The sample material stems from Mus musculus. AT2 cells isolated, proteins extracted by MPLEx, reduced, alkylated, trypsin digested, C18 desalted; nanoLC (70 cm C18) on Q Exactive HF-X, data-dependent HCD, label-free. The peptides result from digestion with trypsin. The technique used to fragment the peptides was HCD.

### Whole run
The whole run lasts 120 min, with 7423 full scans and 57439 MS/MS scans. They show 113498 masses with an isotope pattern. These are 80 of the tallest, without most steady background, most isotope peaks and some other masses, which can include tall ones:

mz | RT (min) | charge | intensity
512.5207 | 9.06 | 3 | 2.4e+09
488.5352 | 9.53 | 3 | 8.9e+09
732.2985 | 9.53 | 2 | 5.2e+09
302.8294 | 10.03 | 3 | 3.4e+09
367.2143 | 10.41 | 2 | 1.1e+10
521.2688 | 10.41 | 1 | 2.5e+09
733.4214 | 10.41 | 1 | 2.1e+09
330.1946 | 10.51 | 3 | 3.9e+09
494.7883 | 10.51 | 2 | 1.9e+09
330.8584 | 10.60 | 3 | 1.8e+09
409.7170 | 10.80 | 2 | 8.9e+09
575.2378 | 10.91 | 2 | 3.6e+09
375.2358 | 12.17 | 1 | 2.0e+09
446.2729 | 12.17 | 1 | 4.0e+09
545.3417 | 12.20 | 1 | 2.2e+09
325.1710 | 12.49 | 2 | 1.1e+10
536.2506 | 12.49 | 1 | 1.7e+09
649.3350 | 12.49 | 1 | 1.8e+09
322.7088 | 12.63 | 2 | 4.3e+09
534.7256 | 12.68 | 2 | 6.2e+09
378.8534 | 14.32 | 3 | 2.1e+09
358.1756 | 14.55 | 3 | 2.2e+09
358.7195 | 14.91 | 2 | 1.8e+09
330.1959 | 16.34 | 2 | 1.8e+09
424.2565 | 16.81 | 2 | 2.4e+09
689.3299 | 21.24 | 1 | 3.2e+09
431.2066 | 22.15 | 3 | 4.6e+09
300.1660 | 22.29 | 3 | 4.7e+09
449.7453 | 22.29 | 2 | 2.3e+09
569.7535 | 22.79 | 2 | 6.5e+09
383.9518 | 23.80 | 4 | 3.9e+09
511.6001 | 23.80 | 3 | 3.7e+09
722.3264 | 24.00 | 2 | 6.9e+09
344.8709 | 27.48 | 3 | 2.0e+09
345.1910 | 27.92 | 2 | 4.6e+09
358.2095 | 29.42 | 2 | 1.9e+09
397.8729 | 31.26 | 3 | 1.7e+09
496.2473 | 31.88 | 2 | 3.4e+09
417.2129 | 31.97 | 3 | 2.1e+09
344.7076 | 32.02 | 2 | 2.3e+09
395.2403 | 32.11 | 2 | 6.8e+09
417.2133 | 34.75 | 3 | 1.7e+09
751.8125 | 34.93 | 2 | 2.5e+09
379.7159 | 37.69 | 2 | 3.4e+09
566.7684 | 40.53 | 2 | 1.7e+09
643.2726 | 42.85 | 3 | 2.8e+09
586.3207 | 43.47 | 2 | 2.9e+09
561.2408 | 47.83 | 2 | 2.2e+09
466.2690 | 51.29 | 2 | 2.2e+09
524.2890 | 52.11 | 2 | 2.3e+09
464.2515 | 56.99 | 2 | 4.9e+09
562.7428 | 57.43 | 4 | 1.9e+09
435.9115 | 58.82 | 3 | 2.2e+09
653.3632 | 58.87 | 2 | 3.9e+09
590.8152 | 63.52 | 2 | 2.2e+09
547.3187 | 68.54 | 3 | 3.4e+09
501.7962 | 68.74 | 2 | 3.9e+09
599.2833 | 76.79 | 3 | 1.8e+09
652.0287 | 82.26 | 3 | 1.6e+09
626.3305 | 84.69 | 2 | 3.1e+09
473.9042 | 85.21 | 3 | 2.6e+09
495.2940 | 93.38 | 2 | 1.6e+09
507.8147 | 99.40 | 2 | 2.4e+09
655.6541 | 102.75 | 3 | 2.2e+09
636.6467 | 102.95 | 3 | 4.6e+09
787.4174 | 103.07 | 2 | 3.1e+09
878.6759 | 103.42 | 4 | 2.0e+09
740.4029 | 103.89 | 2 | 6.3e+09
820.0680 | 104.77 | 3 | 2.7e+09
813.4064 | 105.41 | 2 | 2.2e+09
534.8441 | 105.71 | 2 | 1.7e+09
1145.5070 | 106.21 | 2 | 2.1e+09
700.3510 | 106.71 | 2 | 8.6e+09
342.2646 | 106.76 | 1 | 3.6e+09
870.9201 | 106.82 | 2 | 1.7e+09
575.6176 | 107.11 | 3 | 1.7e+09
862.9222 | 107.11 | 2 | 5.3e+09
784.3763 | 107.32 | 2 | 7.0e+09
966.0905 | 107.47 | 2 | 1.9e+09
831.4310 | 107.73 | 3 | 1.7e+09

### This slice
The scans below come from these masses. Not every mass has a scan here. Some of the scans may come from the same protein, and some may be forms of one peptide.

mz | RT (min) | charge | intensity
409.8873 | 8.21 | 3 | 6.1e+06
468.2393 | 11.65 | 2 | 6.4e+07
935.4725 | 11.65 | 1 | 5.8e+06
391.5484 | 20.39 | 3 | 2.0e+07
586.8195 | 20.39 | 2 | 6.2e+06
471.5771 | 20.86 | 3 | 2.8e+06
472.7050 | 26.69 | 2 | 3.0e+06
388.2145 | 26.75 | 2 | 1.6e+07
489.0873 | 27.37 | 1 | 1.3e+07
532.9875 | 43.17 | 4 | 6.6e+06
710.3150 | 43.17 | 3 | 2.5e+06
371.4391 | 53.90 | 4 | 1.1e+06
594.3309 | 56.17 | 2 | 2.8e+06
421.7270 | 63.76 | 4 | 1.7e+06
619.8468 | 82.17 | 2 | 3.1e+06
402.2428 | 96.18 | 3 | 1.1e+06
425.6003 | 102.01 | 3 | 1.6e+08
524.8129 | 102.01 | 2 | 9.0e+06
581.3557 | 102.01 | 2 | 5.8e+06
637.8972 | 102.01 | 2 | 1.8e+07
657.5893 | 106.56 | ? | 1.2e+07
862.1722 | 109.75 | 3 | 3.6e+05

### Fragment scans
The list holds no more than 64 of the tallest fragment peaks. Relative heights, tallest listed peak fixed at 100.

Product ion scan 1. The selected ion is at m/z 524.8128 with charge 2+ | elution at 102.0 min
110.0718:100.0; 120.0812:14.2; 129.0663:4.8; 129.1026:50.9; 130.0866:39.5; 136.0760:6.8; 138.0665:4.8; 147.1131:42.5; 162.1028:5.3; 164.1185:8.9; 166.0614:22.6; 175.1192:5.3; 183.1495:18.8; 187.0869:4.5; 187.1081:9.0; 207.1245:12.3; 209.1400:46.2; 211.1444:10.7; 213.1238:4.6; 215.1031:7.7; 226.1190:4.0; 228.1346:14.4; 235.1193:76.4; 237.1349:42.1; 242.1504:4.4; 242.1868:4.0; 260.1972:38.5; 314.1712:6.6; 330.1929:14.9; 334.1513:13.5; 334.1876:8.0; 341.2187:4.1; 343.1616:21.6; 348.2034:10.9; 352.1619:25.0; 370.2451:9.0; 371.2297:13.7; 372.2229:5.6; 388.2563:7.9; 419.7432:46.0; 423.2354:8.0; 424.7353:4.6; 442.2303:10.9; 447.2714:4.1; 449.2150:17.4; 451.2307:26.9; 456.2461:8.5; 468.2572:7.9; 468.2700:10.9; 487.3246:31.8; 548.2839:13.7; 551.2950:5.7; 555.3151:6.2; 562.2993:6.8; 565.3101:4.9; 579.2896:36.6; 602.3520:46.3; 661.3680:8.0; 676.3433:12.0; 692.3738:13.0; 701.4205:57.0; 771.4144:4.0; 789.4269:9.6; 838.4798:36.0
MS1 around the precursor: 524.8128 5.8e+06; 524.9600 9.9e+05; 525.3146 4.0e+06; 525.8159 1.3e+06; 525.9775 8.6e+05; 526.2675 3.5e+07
Proposed peptide: LPHVDVQLK (very strong, 99%)
Fragment annotation: 147.1131 -> y1, 260.1972 -> y2, 388.2563 -> y3, 487.3246 -> y4, 602.3520 -> y5, 701.4205 -> y6, 838.4798 -> y7, 419.7432 -> y7++, 468.2700 -> y8++, 211.1444 -> b2, 348.2034 -> b3, 447.2714 -> b4, 562.2993 -> b5, 661.3680 -> b6, 789.4269 -> b7, 129.1026 -> y1-H2O, 130.0866 -> y1-NH3, 242.1868 -> y2-H2O, 370.2451 -> y3-H2O, 371.2297 -> y3-NH3, 330.1929 -> b3-H2O, 771.4144 -> b7-H2O, 183.1495 -> a2, 187.1081 -> int(VD-CO), 207.1245 -> int(PH-CO), 209.1400 -> int(HV-CO), 215.1031 -> int(VD), 228.1346 -> int(VQ), 235.1193 -> int(PH), 237.1349 -> int(HV), 242.1504 -> int(QL), 314.1712 -> int(VDV), 334.1876 -> int(PHV), 341.2187 -> int(VQL), 343.1616 -> int(DVQ), 352.1619 -> int(HVD), 442.2303 -> int(VDVQ), 449.2150 -> int(PHVD), 451.2307 -> int(HVDV), 456.2461 -> int(DVQL), 548.2839 -> int(PHVDV), 676.3433 -> int(PHVDVQ), 110.0718 -> H immonium

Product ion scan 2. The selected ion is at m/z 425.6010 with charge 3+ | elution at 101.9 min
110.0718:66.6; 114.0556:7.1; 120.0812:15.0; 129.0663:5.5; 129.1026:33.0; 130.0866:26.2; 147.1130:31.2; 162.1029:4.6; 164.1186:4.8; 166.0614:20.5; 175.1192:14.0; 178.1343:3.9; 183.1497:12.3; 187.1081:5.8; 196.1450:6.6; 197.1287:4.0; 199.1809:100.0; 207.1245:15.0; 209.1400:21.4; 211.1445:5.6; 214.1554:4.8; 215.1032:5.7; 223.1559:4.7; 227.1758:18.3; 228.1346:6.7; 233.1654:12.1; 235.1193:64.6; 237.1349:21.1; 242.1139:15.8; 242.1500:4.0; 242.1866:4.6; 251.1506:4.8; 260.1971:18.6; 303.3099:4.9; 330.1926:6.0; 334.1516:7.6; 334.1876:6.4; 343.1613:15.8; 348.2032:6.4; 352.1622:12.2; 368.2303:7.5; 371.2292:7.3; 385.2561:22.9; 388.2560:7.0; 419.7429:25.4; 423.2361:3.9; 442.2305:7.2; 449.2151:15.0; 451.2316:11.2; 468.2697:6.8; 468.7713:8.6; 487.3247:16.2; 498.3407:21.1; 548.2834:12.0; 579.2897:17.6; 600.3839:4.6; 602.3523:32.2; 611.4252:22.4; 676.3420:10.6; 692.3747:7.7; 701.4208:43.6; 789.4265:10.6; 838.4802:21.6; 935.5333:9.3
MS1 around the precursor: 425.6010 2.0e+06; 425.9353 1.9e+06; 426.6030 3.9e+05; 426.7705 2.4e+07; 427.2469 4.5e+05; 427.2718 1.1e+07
Relative to scan 1, this peptide measures about 226.17 Da heavier. The two peak together, so the shorter may have broken off the longer in the ion source. The peaks in common include scan 1's y2, y3, y4, y5, y6, y7, y7++ and y8++.
Proposed peptide: LILPHVDVQLK (very strong, 99%)
Fragment annotation: 147.1130 -> y1, 260.1971 -> y2, 388.2560 -> y3, 487.3247 -> y4, 602.3523 -> y5, 701.4208 -> y6, 838.4802 -> y7, 419.7429 -> y7++, 935.5333 -> y8, 468.2697 -> y8++, 227.1758 -> b2, 129.1026 -> y1-H2O, 130.0866 -> y1-NH3, 242.1866 -> y2-H2O, 371.2292 -> y3-NH3, 199.1809 -> a2, 183.1497 -> int(LP-CO), 187.1081 -> int(VD-CO), 207.1245 -> int(PH-CO), 209.1400 -> int(HV-CO), 211.1445 -> int(LP), 214.1554 -> int(QL-CO), 215.1032 -> int(VD), 228.1346 -> int(VQ), 235.1193 -> int(PH), 237.1349 -> int(HV), 242.1500 -> int(QL), 334.1876 -> int(PHV), 343.1613 -> int(DVQ), 348.2032 -> int(LPH), 352.1622 -> int(HVD), 442.2305 -> int(VDVQ), 449.2151 -> int(PHVD), 451.2316 -> int(HVDV), 548.2834 -> int(PHVDV), 676.3420 -> int(PHVDVQ), 110.0718 -> H immonium

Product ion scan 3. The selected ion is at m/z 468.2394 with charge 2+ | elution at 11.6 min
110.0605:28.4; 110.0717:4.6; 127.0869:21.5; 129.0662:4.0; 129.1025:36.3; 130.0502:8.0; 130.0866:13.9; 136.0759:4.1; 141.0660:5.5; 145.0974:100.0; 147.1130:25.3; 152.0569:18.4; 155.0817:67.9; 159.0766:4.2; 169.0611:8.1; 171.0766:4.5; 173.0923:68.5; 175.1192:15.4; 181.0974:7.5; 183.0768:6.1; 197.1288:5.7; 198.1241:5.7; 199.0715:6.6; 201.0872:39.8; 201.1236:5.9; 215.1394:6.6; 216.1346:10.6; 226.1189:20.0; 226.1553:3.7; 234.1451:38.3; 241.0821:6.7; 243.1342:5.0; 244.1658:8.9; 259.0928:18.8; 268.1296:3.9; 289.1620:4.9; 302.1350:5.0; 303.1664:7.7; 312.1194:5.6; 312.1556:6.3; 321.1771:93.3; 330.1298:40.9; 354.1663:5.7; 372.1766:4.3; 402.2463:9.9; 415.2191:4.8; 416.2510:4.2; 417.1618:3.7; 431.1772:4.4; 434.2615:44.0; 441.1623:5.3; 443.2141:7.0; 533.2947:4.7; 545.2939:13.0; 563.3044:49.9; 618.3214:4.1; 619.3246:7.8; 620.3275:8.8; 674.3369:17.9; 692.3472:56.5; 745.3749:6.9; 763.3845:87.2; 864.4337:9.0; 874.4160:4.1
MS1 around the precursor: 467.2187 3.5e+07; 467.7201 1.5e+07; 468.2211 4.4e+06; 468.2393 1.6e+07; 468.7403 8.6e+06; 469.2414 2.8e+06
Proposed peptide: ATAEEISSK (very strong, 99%)
Fragment annotation: 147.1130 -> y1, 234.1451 -> y2, 321.1771 -> y3, 434.2615 -> y4, 563.3044 -> y5, 692.3472 -> y6, 763.3845 -> y7, 864.4337 -> y8, 173.0923 -> b2, 129.1025 -> y1-H2O, 130.0866 -> y1-NH3, 303.1664 -> y3-H2O, 416.2510 -> y4-H2O, 545.2939 -> y5-H2O, 674.3369 -> y6-H2O, 745.3749 -> y7-H2O, 155.0817 -> b2-H2O, 226.1189 -> b3-H2O, 145.0974 -> a2, 216.1346 -> a3, 183.0768 -> int(AE-H2O), 201.0872 -> int(AE), 201.1236 -> int(IS), 215.1394 -> int(EI-CO), 241.0821 -> int(EE-H2O), 243.1342 -> int(EI), 259.0928 -> int(EE), 302.1350 -> int(TAE), 312.1194 -> int(AEE-H2O), 330.1298 -> int(AEE), 354.1663 -> int(EEI-H2O), 372.1766 -> int(EEI), 431.1772 -> int(TAEE), 443.2141 -> int(AEEI)

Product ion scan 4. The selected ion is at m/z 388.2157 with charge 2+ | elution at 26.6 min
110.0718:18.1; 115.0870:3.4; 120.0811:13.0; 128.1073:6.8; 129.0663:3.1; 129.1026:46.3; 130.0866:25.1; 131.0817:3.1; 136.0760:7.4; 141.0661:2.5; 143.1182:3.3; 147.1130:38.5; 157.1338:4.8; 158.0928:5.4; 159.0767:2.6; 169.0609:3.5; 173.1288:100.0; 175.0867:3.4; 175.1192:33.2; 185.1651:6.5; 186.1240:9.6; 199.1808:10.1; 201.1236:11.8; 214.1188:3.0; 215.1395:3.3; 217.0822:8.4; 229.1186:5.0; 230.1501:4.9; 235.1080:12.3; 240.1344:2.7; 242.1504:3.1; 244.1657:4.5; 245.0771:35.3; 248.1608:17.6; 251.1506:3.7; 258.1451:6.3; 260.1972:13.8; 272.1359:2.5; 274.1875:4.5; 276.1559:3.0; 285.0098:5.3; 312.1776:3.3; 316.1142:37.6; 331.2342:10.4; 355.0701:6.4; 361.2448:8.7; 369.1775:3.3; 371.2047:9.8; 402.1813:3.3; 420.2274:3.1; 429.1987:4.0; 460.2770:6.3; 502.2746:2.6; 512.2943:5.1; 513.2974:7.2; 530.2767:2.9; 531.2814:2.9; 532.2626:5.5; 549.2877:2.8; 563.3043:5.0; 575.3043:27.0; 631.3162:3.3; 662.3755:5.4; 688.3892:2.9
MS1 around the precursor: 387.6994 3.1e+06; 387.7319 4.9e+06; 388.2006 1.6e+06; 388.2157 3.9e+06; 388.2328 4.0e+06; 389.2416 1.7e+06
Proposed peptide: SLDEALK (weak, 45%); SLDEAIK (weak, 45%)
These differ only by I and L, which have the same mass.
Fragment annotation for the first candidate: 147.1130 -> y1, 260.1972 -> y2, 331.2342 -> y3, 460.2770 -> y4, 575.3043 -> y5, 688.3892 -> y6, 201.1236 -> b2, 129.1026 -> y1-H2O, 130.0866 -> y1-NH3, 173.1288 -> a2, 316.1142 -> int(DEA), 429.1987 -> int(LDEA)

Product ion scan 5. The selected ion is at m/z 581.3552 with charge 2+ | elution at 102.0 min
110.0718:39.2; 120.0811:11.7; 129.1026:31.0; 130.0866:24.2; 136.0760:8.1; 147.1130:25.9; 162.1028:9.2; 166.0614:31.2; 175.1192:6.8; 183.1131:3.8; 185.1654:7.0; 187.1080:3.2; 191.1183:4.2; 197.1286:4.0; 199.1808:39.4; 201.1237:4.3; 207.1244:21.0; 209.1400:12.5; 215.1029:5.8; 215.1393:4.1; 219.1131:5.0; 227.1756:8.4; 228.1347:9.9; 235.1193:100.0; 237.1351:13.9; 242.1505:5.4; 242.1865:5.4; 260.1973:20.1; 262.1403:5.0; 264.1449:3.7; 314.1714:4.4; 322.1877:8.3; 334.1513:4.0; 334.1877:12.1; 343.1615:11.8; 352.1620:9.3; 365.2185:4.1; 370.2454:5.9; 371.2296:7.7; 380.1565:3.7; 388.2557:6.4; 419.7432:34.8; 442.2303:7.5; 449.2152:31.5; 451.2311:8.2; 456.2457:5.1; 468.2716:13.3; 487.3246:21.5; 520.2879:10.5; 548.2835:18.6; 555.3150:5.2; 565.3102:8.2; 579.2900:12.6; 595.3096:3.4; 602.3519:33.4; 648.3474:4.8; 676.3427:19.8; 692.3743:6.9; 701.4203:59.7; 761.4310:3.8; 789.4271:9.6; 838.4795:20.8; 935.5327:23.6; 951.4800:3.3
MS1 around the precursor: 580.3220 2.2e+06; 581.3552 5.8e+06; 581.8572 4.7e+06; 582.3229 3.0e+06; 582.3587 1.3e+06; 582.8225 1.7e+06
Compared with scan 1, this peptide measures about 113.08 Da heavier. The two peak together, so the shorter may have broken off the longer in the ion source. The peaks in common include that scan's y2, y3, y4, y5, y6, y7, y7++ and y8++.
Proposed peptide: ILPHVDVQLK (very strong, 99%)
Fragment annotation: 147.1130 -> y1, 260.1973 -> y2, 388.2557 -> y3, 487.3246 -> y4, 602.3519 -> y5, 701.4203 -> y6, 838.4795 -> y7, 419.7432 -> y7++, 935.5327 -> y8, 468.2716 -> y8++, 227.1756 -> b2, 129.1026 -> y1-H2O, 130.0866 -> y1-NH3, 242.1865 -> y2-H2O, 370.2454 -> y3-H2O, 371.2296 -> y3-NH3, 199.1808 -> a2, 187.1080 -> int(VD-CO), 207.1244 -> int(PH-CO), 209.1400 -> int(HV-CO), 215.1029 -> int(VD), 228.1347 -> int(VQ), 235.1193 -> int(PH), 237.1351 -> int(HV), 242.1505 -> int(QL), 314.1714 -> int(VDV), 334.1877 -> int(PHV), 343.1615 -> int(DVQ), 352.1620 -> int(HVD), 442.2303 -> int(VDVQ), 449.2152 -> int(PHVD), 451.2311 -> int(HVDV), 456.2457 -> int(DVQL), 548.2835 -> int(PHVDV), 676.3427 -> int(PHVDVQ), 110.0718 -> H immonium

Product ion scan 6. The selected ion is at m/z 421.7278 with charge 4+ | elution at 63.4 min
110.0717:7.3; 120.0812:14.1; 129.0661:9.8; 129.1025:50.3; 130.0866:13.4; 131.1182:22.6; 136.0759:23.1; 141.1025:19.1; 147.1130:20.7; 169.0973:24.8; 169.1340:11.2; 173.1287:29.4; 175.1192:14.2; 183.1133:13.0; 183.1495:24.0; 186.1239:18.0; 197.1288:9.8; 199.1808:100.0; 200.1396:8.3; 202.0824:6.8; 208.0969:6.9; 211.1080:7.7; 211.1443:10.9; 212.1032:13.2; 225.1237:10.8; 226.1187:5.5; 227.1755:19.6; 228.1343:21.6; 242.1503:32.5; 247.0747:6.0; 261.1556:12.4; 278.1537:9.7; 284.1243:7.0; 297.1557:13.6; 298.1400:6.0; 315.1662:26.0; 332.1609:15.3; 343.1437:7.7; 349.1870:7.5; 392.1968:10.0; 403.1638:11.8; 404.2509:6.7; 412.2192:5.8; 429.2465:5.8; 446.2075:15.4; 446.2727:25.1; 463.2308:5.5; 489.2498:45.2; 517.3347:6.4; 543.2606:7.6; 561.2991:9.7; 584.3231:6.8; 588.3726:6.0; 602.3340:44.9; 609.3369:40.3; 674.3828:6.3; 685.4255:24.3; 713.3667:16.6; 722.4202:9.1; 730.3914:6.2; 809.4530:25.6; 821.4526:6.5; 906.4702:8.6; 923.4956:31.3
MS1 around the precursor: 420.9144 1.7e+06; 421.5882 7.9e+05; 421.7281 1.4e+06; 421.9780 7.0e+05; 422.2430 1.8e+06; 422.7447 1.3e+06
Proposed peptide: AKDMPPLMDPALKEK (very strong, 99%)
Fragment annotation: 147.1130 -> y1, 404.2509 -> y3, 517.3347 -> y4, 588.3726 -> y5, 685.4255 -> y6, 200.1396 -> b2, 315.1662 -> b3, 446.2075 -> b4, 543.2606 -> b5, 129.1025 -> y1-H2O, 130.0866 -> y1-NH3, 183.1133 -> b2-NH3, 297.1557 -> b3-H2O, 298.1400 -> b3-NH3

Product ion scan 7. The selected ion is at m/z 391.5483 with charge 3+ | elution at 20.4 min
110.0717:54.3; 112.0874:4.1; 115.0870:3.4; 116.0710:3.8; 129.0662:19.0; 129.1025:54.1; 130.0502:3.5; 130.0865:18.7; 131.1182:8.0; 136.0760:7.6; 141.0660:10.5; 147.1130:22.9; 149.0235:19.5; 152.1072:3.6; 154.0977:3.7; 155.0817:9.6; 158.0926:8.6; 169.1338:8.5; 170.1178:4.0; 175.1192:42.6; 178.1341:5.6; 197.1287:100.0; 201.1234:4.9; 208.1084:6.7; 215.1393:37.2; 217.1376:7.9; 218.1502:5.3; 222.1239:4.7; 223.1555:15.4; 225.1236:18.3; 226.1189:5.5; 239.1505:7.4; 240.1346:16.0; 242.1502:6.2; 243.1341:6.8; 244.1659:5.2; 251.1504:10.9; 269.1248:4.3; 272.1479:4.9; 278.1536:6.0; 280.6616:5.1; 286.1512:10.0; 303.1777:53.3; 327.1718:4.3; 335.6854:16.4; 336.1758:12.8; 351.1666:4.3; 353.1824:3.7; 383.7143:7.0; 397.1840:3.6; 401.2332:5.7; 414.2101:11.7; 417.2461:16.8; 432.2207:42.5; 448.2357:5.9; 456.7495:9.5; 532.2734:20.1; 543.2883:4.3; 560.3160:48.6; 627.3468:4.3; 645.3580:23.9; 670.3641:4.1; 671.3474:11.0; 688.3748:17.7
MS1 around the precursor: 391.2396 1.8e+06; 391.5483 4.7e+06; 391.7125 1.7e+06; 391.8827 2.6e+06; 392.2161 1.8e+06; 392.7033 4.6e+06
Proposed peptide: ELELQKEQR (very strong, 99%)
Fragment annotation: 175.1192 -> y1, 303.1777 -> y2, 432.2207 -> y3, 560.3160 -> y4, 280.6616 -> y4++, 688.3748 -> y5, 401.2332 -> y6++, 243.1341 -> b2, 158.0926 -> y1-NH3, 286.1512 -> y2-NH3, 414.2101 -> y3-H2O, 543.2883 -> y4-NH3, 272.1479 -> y4-NH3++, 670.3641 -> y5-H2O, 671.3474 -> y5-NH3, 335.6854 -> y5-H2O++, 336.1758 -> y5-NH3++, 456.7495 -> y7-H2O++, 225.1236 -> b2-H2O, 215.1393 -> a2, 112.0874 -> R-NH3 immonium

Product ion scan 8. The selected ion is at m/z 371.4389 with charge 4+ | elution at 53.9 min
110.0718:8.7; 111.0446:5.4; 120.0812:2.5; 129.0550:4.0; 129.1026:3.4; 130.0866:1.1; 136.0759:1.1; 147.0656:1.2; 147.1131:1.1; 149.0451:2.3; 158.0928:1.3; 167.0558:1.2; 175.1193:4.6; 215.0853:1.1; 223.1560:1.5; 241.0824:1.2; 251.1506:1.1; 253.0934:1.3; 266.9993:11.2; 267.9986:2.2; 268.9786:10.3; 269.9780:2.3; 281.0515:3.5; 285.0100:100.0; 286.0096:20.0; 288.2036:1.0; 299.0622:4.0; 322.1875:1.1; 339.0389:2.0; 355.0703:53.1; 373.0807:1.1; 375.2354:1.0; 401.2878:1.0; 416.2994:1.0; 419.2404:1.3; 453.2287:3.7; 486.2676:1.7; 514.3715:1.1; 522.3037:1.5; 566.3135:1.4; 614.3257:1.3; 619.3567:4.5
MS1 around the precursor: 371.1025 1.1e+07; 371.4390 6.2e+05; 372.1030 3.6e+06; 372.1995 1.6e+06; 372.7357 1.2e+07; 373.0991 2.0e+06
Proposed peptide: TNAQHLDHIMFR (strong, 90%)
Fragment annotation: 175.1193 -> y1, 322.1875 -> y2, 453.2287 -> y3, 566.3135 -> y4, 158.0928 -> y1-NH3, 110.0718 -> H immonium, 120.0812 -> F immonium

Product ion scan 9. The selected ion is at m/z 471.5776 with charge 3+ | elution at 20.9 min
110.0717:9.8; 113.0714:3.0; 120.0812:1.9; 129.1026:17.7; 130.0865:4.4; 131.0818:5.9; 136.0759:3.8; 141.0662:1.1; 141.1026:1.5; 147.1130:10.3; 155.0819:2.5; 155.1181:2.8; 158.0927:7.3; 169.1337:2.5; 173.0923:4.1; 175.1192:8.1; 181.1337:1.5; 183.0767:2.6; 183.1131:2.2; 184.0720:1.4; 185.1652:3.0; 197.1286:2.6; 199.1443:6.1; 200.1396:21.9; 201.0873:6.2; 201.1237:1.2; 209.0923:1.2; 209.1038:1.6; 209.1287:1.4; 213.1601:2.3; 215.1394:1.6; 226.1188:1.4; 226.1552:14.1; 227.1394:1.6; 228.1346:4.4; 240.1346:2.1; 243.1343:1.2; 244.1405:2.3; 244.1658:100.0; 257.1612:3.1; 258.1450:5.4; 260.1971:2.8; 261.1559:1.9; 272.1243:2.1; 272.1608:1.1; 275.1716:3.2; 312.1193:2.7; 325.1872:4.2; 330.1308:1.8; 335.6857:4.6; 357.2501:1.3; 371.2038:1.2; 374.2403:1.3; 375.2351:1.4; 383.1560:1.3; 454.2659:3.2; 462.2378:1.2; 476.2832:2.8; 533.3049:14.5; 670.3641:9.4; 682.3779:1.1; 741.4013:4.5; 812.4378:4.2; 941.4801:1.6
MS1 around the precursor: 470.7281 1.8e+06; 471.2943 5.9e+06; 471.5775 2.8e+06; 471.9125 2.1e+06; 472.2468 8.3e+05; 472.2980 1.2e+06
Proposed peptide: [Carbamidomethyl]-TIEAEAAHGTVTR (weak, 55%); TIE[Carbamidomethyl]AEAAHGTVTR (very weak, 10%)
The site of the modification is ambiguous.
Fragment annotation for the first candidate: 175.1192 -> y1, 375.2351 -> y3, 476.2832 -> y4, 533.3049 -> y5, 670.3641 -> y6, 335.6857 -> y6++, 741.4013 -> y7, 371.2038 -> y7++, 812.4378 -> y8, 941.4801 -> y9, 272.1608 -> b2, 158.0927 -> y1-NH3, 462.2378 -> y9-H2O++, 131.0818 -> a1, 244.1658 -> a2, 173.0923 -> int(EA-CO), 183.0767 -> int(EA-H2O), 183.1131 -> int(TV-H2O), 201.0873 -> int(EA), 201.1237 -> int(TV), 209.1038 -> int(AH), 215.1394 -> int(IE-CO), 240.1346 -> int(GTV-H2O), 243.1343 -> int(IE), 258.1450 -> int(GTV), 272.1243 -> int(AEA), 312.1193 -> int(EAE-H2O), 330.1308 -> int(EAE), 110.0717 -> H immonium

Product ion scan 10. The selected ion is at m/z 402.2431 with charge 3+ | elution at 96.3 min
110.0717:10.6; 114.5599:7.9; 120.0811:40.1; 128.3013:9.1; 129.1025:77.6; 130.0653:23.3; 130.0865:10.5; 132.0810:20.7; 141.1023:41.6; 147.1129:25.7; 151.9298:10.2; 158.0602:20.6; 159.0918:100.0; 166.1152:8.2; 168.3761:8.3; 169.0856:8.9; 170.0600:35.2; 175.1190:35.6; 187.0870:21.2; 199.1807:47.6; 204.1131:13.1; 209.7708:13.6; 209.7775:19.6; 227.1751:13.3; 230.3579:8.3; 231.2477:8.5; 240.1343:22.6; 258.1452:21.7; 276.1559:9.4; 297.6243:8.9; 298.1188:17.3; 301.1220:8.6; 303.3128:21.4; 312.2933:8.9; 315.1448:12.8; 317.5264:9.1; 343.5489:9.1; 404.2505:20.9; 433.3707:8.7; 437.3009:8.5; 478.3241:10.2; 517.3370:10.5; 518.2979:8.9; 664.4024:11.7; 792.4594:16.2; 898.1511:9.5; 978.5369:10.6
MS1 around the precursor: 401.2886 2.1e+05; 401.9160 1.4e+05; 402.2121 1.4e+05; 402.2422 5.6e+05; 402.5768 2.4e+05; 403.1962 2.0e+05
Proposed peptide: IIWQFIKEK (very strong, 99%)
Fragment annotation: 147.1129 -> y1, 276.1559 -> y2, 404.2505 -> y3, 517.3370 -> y4, 664.4024 -> y5, 792.4594 -> y6, 978.5369 -> y7, 227.1751 -> b2, 129.1025 -> y1-H2O, 130.0865 -> y1-NH3, 258.1452 -> y2-H2O, 199.1807 -> a2, 518.2979 -> int(FIKE), 120.0811 -> F immonium, 159.0918 -> W immonium

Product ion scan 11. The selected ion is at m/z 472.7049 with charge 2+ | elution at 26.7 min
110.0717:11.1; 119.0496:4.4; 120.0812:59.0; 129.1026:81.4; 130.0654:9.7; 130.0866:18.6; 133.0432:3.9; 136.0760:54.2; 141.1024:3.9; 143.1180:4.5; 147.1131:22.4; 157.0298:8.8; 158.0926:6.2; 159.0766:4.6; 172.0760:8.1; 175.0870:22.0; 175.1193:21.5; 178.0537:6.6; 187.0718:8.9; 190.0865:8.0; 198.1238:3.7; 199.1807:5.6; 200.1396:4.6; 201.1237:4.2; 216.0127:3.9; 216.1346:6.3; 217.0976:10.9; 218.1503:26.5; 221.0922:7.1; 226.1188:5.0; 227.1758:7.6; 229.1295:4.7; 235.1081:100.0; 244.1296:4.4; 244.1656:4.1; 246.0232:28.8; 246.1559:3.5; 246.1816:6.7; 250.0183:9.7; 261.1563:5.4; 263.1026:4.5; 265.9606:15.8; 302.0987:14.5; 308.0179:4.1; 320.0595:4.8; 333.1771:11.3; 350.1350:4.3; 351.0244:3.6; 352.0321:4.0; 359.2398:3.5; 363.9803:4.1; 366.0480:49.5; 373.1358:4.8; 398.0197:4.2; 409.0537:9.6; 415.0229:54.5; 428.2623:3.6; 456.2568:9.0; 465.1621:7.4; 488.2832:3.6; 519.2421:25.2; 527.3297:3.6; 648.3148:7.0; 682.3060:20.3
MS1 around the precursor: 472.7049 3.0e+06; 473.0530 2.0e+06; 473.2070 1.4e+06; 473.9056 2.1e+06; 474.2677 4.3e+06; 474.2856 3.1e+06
Proposed peptide: DFYGEDAK (very strong, 98%)
Fragment annotation: 147.1131 -> y1, 218.1503 -> y2, 333.1771 -> y3, 519.2421 -> y5, 682.3060 -> y6, 263.1026 -> b2, 129.1026 -> y1-H2O, 130.0866 -> y1-NH3, 200.1396 -> y2-H2O, 201.1237 -> y2-NH3, 235.1081 -> a2, 302.0987 -> int(GED), 350.1350 -> int(YGE), 373.1358 -> int(GEDA), 465.1621 -> int(YGED), 120.0812 -> F immonium, 136.0760 -> Y immonium

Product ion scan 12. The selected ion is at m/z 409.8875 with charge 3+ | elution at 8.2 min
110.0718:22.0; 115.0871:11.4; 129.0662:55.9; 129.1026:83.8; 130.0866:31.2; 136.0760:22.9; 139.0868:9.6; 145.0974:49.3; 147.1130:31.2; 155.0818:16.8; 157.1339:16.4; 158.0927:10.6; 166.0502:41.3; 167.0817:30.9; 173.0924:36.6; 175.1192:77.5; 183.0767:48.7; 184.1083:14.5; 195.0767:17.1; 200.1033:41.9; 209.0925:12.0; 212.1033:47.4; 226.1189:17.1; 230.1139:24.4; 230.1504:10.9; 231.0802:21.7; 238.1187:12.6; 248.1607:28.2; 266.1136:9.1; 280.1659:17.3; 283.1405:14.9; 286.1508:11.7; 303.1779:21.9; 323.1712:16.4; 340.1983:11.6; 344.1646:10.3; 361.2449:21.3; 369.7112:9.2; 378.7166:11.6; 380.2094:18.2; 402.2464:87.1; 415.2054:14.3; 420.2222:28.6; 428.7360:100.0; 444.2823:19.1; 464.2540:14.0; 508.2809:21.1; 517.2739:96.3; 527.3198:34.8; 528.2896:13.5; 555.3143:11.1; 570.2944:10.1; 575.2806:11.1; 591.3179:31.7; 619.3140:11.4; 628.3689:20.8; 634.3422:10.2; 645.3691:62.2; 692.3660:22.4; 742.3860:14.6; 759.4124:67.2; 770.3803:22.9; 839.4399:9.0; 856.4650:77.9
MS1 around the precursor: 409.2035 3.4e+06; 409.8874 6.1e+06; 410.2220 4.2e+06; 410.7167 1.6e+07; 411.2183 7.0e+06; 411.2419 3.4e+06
Proposed peptide: AQTAPNKDVQR (very strong, 99%)
Fragment annotation: 175.1192 -> y1, 303.1779 -> y2, 402.2464 -> y3, 517.2739 -> y4, 645.3691 -> y5, 759.4124 -> y6, 380.2094 -> y6++, 856.4650 -> y7, 428.7360 -> y7++, 464.2540 -> y8++, 200.1033 -> b2, 158.0927 -> y1-NH3, 286.1508 -> y2-NH3, 742.3860 -> y6-NH3, 839.4399 -> y7-NH3, 420.2222 -> y7-NH3++, 570.2944 -> y10-NH3++, 183.0767 -> b2-NH3, 283.1405 -> b3-H2O, 145.0974 -> int(TA-CO), 155.0818 -> int(TA-H2O), 173.0924 -> int(TA), 184.1083 -> int(PN-CO), 212.1033 -> int(PN), 230.1139 -> int(QT), 340.1983 -> int(PNK)

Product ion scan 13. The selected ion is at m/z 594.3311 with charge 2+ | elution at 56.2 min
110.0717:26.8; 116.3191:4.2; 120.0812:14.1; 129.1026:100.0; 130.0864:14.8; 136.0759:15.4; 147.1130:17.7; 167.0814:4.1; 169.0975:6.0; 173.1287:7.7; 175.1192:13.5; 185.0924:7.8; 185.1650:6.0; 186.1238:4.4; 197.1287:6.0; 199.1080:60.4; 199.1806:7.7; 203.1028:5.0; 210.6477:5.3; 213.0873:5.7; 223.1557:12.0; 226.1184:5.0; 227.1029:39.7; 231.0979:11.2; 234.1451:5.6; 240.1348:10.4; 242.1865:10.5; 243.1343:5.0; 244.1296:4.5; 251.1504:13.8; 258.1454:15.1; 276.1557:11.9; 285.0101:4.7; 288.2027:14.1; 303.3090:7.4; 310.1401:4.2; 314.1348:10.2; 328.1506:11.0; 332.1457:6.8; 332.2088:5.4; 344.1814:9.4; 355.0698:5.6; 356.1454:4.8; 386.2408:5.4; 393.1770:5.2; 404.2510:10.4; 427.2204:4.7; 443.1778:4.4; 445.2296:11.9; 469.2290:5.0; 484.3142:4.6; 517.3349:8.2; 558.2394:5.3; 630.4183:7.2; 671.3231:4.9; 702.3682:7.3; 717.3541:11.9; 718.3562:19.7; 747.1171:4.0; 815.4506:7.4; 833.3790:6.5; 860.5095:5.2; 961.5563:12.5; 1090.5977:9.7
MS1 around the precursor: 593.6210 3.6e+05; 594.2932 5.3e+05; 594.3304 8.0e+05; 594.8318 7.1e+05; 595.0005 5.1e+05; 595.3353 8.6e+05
Proposed peptide: PETTELLKEK (very strong, 99%)
Fragment annotation: 147.1130 -> y1, 276.1557 -> y2, 404.2510 -> y3, 517.3349 -> y4, 630.4183 -> y5, 860.5095 -> y7, 961.5563 -> y8, 1090.5977 -> y9, 227.1029 -> b2, 328.1506 -> b3, 558.2394 -> b5, 671.3231 -> b6, 129.1026 -> y1-H2O, 130.0864 -> y1-NH3, 258.1454 -> y2-H2O, 386.2408 -> y3-H2O, 310.1401 -> b3-H2O, 199.1080 -> a2, 314.1348 -> int(ETT-H2O), 332.1457 -> int(ETT), 344.1814 -> int(TEL), 445.2296 -> int(TTEL), 484.3142 -> int(ELLK)

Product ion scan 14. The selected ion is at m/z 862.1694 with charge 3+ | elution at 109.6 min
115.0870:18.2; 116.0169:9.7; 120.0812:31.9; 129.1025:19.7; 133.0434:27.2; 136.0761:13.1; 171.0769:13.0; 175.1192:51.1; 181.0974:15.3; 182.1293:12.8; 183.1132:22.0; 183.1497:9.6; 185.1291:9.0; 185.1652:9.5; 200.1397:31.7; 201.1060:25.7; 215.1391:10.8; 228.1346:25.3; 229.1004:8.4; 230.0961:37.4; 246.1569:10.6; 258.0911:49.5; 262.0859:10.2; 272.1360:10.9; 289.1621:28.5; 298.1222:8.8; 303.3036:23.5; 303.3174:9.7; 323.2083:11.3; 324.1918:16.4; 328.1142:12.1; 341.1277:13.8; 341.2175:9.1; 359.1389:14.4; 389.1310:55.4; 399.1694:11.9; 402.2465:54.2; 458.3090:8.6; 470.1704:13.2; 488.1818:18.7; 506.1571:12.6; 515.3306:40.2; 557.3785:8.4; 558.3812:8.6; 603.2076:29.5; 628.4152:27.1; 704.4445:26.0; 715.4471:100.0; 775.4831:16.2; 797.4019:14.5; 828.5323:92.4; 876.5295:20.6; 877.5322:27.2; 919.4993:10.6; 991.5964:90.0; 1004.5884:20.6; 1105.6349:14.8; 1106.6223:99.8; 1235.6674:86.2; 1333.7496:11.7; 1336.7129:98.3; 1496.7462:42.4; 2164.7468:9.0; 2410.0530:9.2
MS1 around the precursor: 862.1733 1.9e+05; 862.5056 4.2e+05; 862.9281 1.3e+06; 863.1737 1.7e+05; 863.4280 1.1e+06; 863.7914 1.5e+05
Proposed peptide: QVLAAIVEKEAVDLTQTAFVVIAR (very strong, 99%)
Fragment annotation: 175.1192 -> y1, 246.1569 -> y2, 458.3090 -> y4, 557.3785 -> y5, 704.4445 -> y6, 775.4831 -> y7, 876.5295 -> y8, 1004.5884 -> y9, 1105.6349 -> y10, 1333.7496 -> y12, 228.1346 -> b2, 341.2175 -> b3, 323.2083 -> b3-H2O, 324.1918 -> b3-NH3, 200.1397 -> a2, 120.0812 -> F immonium
Looks chimeric with: MPC[Carbamidomethyl]TEDYLSLILNR/2 at m/z 862.92, with 229.1004 -> b2, 289.1621 -> y2, 389.1310 -> b3, 402.2465 -> y3, 515.3306 -> y4, 628.4152 -> y5, 715.4471 -> y6, 828.5323 -> y7, 991.5964 -> y8, 1106.6223 -> y9, 1235.6674 -> y10, 1336.7129 -> y11, 1496.7462 -> y12

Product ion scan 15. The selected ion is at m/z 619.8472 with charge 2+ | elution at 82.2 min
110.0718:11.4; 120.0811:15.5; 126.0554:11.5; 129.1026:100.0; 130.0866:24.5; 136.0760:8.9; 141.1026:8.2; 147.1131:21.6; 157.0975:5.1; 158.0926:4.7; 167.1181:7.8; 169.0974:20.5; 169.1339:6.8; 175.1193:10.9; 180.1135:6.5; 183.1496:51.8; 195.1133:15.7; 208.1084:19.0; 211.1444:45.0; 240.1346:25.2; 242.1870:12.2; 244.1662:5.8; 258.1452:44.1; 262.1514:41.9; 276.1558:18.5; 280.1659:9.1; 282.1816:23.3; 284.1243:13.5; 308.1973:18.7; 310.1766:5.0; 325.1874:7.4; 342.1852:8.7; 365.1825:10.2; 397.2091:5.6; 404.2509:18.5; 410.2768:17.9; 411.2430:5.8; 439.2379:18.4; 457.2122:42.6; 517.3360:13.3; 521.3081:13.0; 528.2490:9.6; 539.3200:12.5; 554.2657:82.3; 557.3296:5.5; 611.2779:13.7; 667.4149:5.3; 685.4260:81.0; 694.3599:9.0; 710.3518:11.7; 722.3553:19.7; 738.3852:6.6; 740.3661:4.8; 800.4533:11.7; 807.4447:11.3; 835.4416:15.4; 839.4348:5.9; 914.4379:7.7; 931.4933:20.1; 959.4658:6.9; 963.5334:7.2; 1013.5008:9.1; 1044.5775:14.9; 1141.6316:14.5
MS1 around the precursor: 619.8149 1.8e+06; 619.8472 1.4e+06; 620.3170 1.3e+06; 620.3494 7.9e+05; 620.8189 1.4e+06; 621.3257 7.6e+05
Compared with scan 6, this peptide measures about 445.20 Da lighter. Shared peaks include that scan's y1, y3, y4 and y6.
Proposed peptide: PPLMDPALKEK (very strong, 99%)
Fragment annotation: 147.1131 -> y1, 276.1558 -> y2, 404.2509 -> y3, 517.3360 -> y4, 685.4260 -> y6, 800.4533 -> y7, 931.4933 -> y8, 1044.5775 -> y9, 1141.6316 -> y10, 195.1133 -> b2, 308.1973 -> b3, 439.2379 -> b4, 554.2657 -> b5, 722.3553 -> b7, 835.4416 -> b8, 963.5334 -> b9, 129.1026 -> y1-H2O, 130.0866 -> y1-NH3, 258.1452 -> y2-H2O, 667.4149 -> y6-H2O, 167.1181 -> a2, 411.2430 -> a4, 694.3599 -> a7, 807.4447 -> a8, 141.1026 -> int(PA-CO), 169.0974 -> int(PA), 183.1496 -> int(PL-CO), 211.1444 -> int(PL), 242.1870 -> int(LK), 282.1816 -> int(PAL), 284.1243 -> int(DPA), 342.1852 -> int(PLM), 397.2091 -> int(DPAL), 410.2768 -> int(PALK), 457.2122 -> int(PLMD), 539.3200 -> int(PALKE)

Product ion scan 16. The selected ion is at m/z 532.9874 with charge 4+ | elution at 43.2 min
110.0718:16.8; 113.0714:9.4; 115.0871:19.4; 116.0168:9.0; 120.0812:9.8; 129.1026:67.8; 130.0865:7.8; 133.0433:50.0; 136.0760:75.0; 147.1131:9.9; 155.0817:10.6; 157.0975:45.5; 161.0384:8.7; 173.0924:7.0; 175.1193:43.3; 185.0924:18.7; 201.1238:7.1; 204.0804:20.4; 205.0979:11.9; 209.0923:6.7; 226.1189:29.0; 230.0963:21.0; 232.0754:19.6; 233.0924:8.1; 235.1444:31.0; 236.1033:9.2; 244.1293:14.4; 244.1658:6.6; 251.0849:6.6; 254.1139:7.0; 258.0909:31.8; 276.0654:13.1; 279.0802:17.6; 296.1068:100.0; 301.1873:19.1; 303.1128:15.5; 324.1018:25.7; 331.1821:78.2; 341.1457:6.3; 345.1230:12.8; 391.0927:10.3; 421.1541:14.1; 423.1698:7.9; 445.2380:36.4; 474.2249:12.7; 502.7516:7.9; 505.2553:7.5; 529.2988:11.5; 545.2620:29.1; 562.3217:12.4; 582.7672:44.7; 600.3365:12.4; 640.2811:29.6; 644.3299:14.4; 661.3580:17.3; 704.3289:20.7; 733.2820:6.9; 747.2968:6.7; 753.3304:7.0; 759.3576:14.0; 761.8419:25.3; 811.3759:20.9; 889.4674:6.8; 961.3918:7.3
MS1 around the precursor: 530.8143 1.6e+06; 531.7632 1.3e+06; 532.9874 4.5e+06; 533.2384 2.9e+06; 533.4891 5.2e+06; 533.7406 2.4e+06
Proposed peptide: SPC[Carbamidomethyl]YVDKDC[Carbamidomethyl]DLDVAC[Carbamidomethyl]RR (very strong, 99%)
Fragment annotation: 175.1193 -> y1, 661.3580 -> y5, 331.1821 -> y5++, 889.4674 -> y7, 445.2380 -> y7++, 502.7516 -> y8++, 582.7672 -> y9++, 640.2811 -> y10++, 704.3289 -> y11++, 761.8419 -> y12++, 811.3759 -> y13++, 185.0924 -> b2, 345.1230 -> b3, 474.2249 -> y3-NH3, 545.2620 -> y4-NH3, 644.3299 -> y5-NH3, 759.3576 -> y6-NH3, 753.3304 -> y12-NH3++, 157.0975 -> a2, 204.0804 -> int(AC[Carbamidomethyl]-CO), 230.0963 -> int(PC[Carbamidomethyl]-CO), 232.0754 -> int(AC[Carbamidomethyl]), 244.1293 -> int(DK), 258.0909 -> int(PC[Carbamidomethyl]), 276.0654 -> int(DC[Carbamidomethyl]), 296.1068 -> int(C[Carbamidomethyl]Y-CO), 324.1018 -> int(C[Carbamidomethyl]Y), 391.0927 -> int(DC[Carbamidomethyl]D), 421.1541 -> int(PC[Carbamidomethyl]Y), 423.1698 -> int(C[Carbamidomethyl]YV), 133.0433 -> C(cam) immonium, 136.0760 -> Y immonium

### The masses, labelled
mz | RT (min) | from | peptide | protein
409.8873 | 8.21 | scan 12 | AQTAPNKDVQR | Aars1
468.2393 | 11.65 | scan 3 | ATAEEISSK | Decr1
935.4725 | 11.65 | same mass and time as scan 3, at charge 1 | ATAEEISSK | Decr1
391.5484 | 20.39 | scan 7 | ELELQKEQR | Sptan1
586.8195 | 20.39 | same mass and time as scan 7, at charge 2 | ELELQKEQR | Sptan1
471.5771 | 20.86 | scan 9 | [Carbamidomethyl]-TIEAEAAHGTVTR (uncertain) | Idh2, if the peptide is right
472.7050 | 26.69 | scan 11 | DFYGEDAK | Aldh3a1
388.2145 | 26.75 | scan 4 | SLDEALK (I or L uncertain) | Aldh3a1 (or a close relative)
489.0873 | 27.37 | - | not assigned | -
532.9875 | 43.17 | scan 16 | SPC[Carbamidomethyl]YVDKDC[Carbamidomethyl]DLDVAC[Carbamidomethyl]RR | Aldh3a1
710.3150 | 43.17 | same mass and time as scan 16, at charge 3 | SPC[Carbamidomethyl]YVDKDC[Carbamidomethyl]DLDVAC[Carbamidomethyl]RR | Aldh3a1
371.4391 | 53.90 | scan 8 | TNAQHLDHIMFR | Pgm3
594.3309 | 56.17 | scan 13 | PETTELLKEK | Aldh3a1
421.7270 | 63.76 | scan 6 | AKDMPPLMDPALKEK | Gstt3
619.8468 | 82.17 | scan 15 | PPLMDPALKEK | Gstt3
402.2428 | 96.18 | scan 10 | IIWQFIKEK | Idh2
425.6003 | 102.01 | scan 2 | LILPHVDVQLK | Idh2
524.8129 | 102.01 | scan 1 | LPHVDVQLK | Idh2
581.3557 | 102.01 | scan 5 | ILPHVDVQLK | Idh2
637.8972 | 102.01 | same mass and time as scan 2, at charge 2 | LILPHVDVQLK | Idh2
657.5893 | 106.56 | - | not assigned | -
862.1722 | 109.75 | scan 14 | QVLAAIVEKEAVDLTQTAFVVIAR | Pgm3

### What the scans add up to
- Scans 1, 2, 5 and 10: 4 peptides of Isocitrate dehydrogenase [NADP], mitochondrial (Idh2, P54071). These scans cover residues 61-80 of its 452 residues. Scan 9 may belong here too.
- Scans 4, 11, 13 and 16: 4 peptides of Aldehyde dehydrogenase, dimeric NADP-preferring (Aldh3a1, P47739). These scans cover residues 171-180, 215-231, 270-277 and 347-353 of its 453 residues. 1 of the peptides could also come from a close relative.
- Scans 6 and 15: 2 peptides of Glutathione S-transferase theta-3 (Gstt3, Q99L20). These scans cover residues 217-231 of its 241 residues.
- Scans 8 and 14: 2 peptides of Phosphoacetylglucosamine mutase (Pgm3, Q9CYR6). These scans cover residues 30-41 and 104-127 of its 542 residues.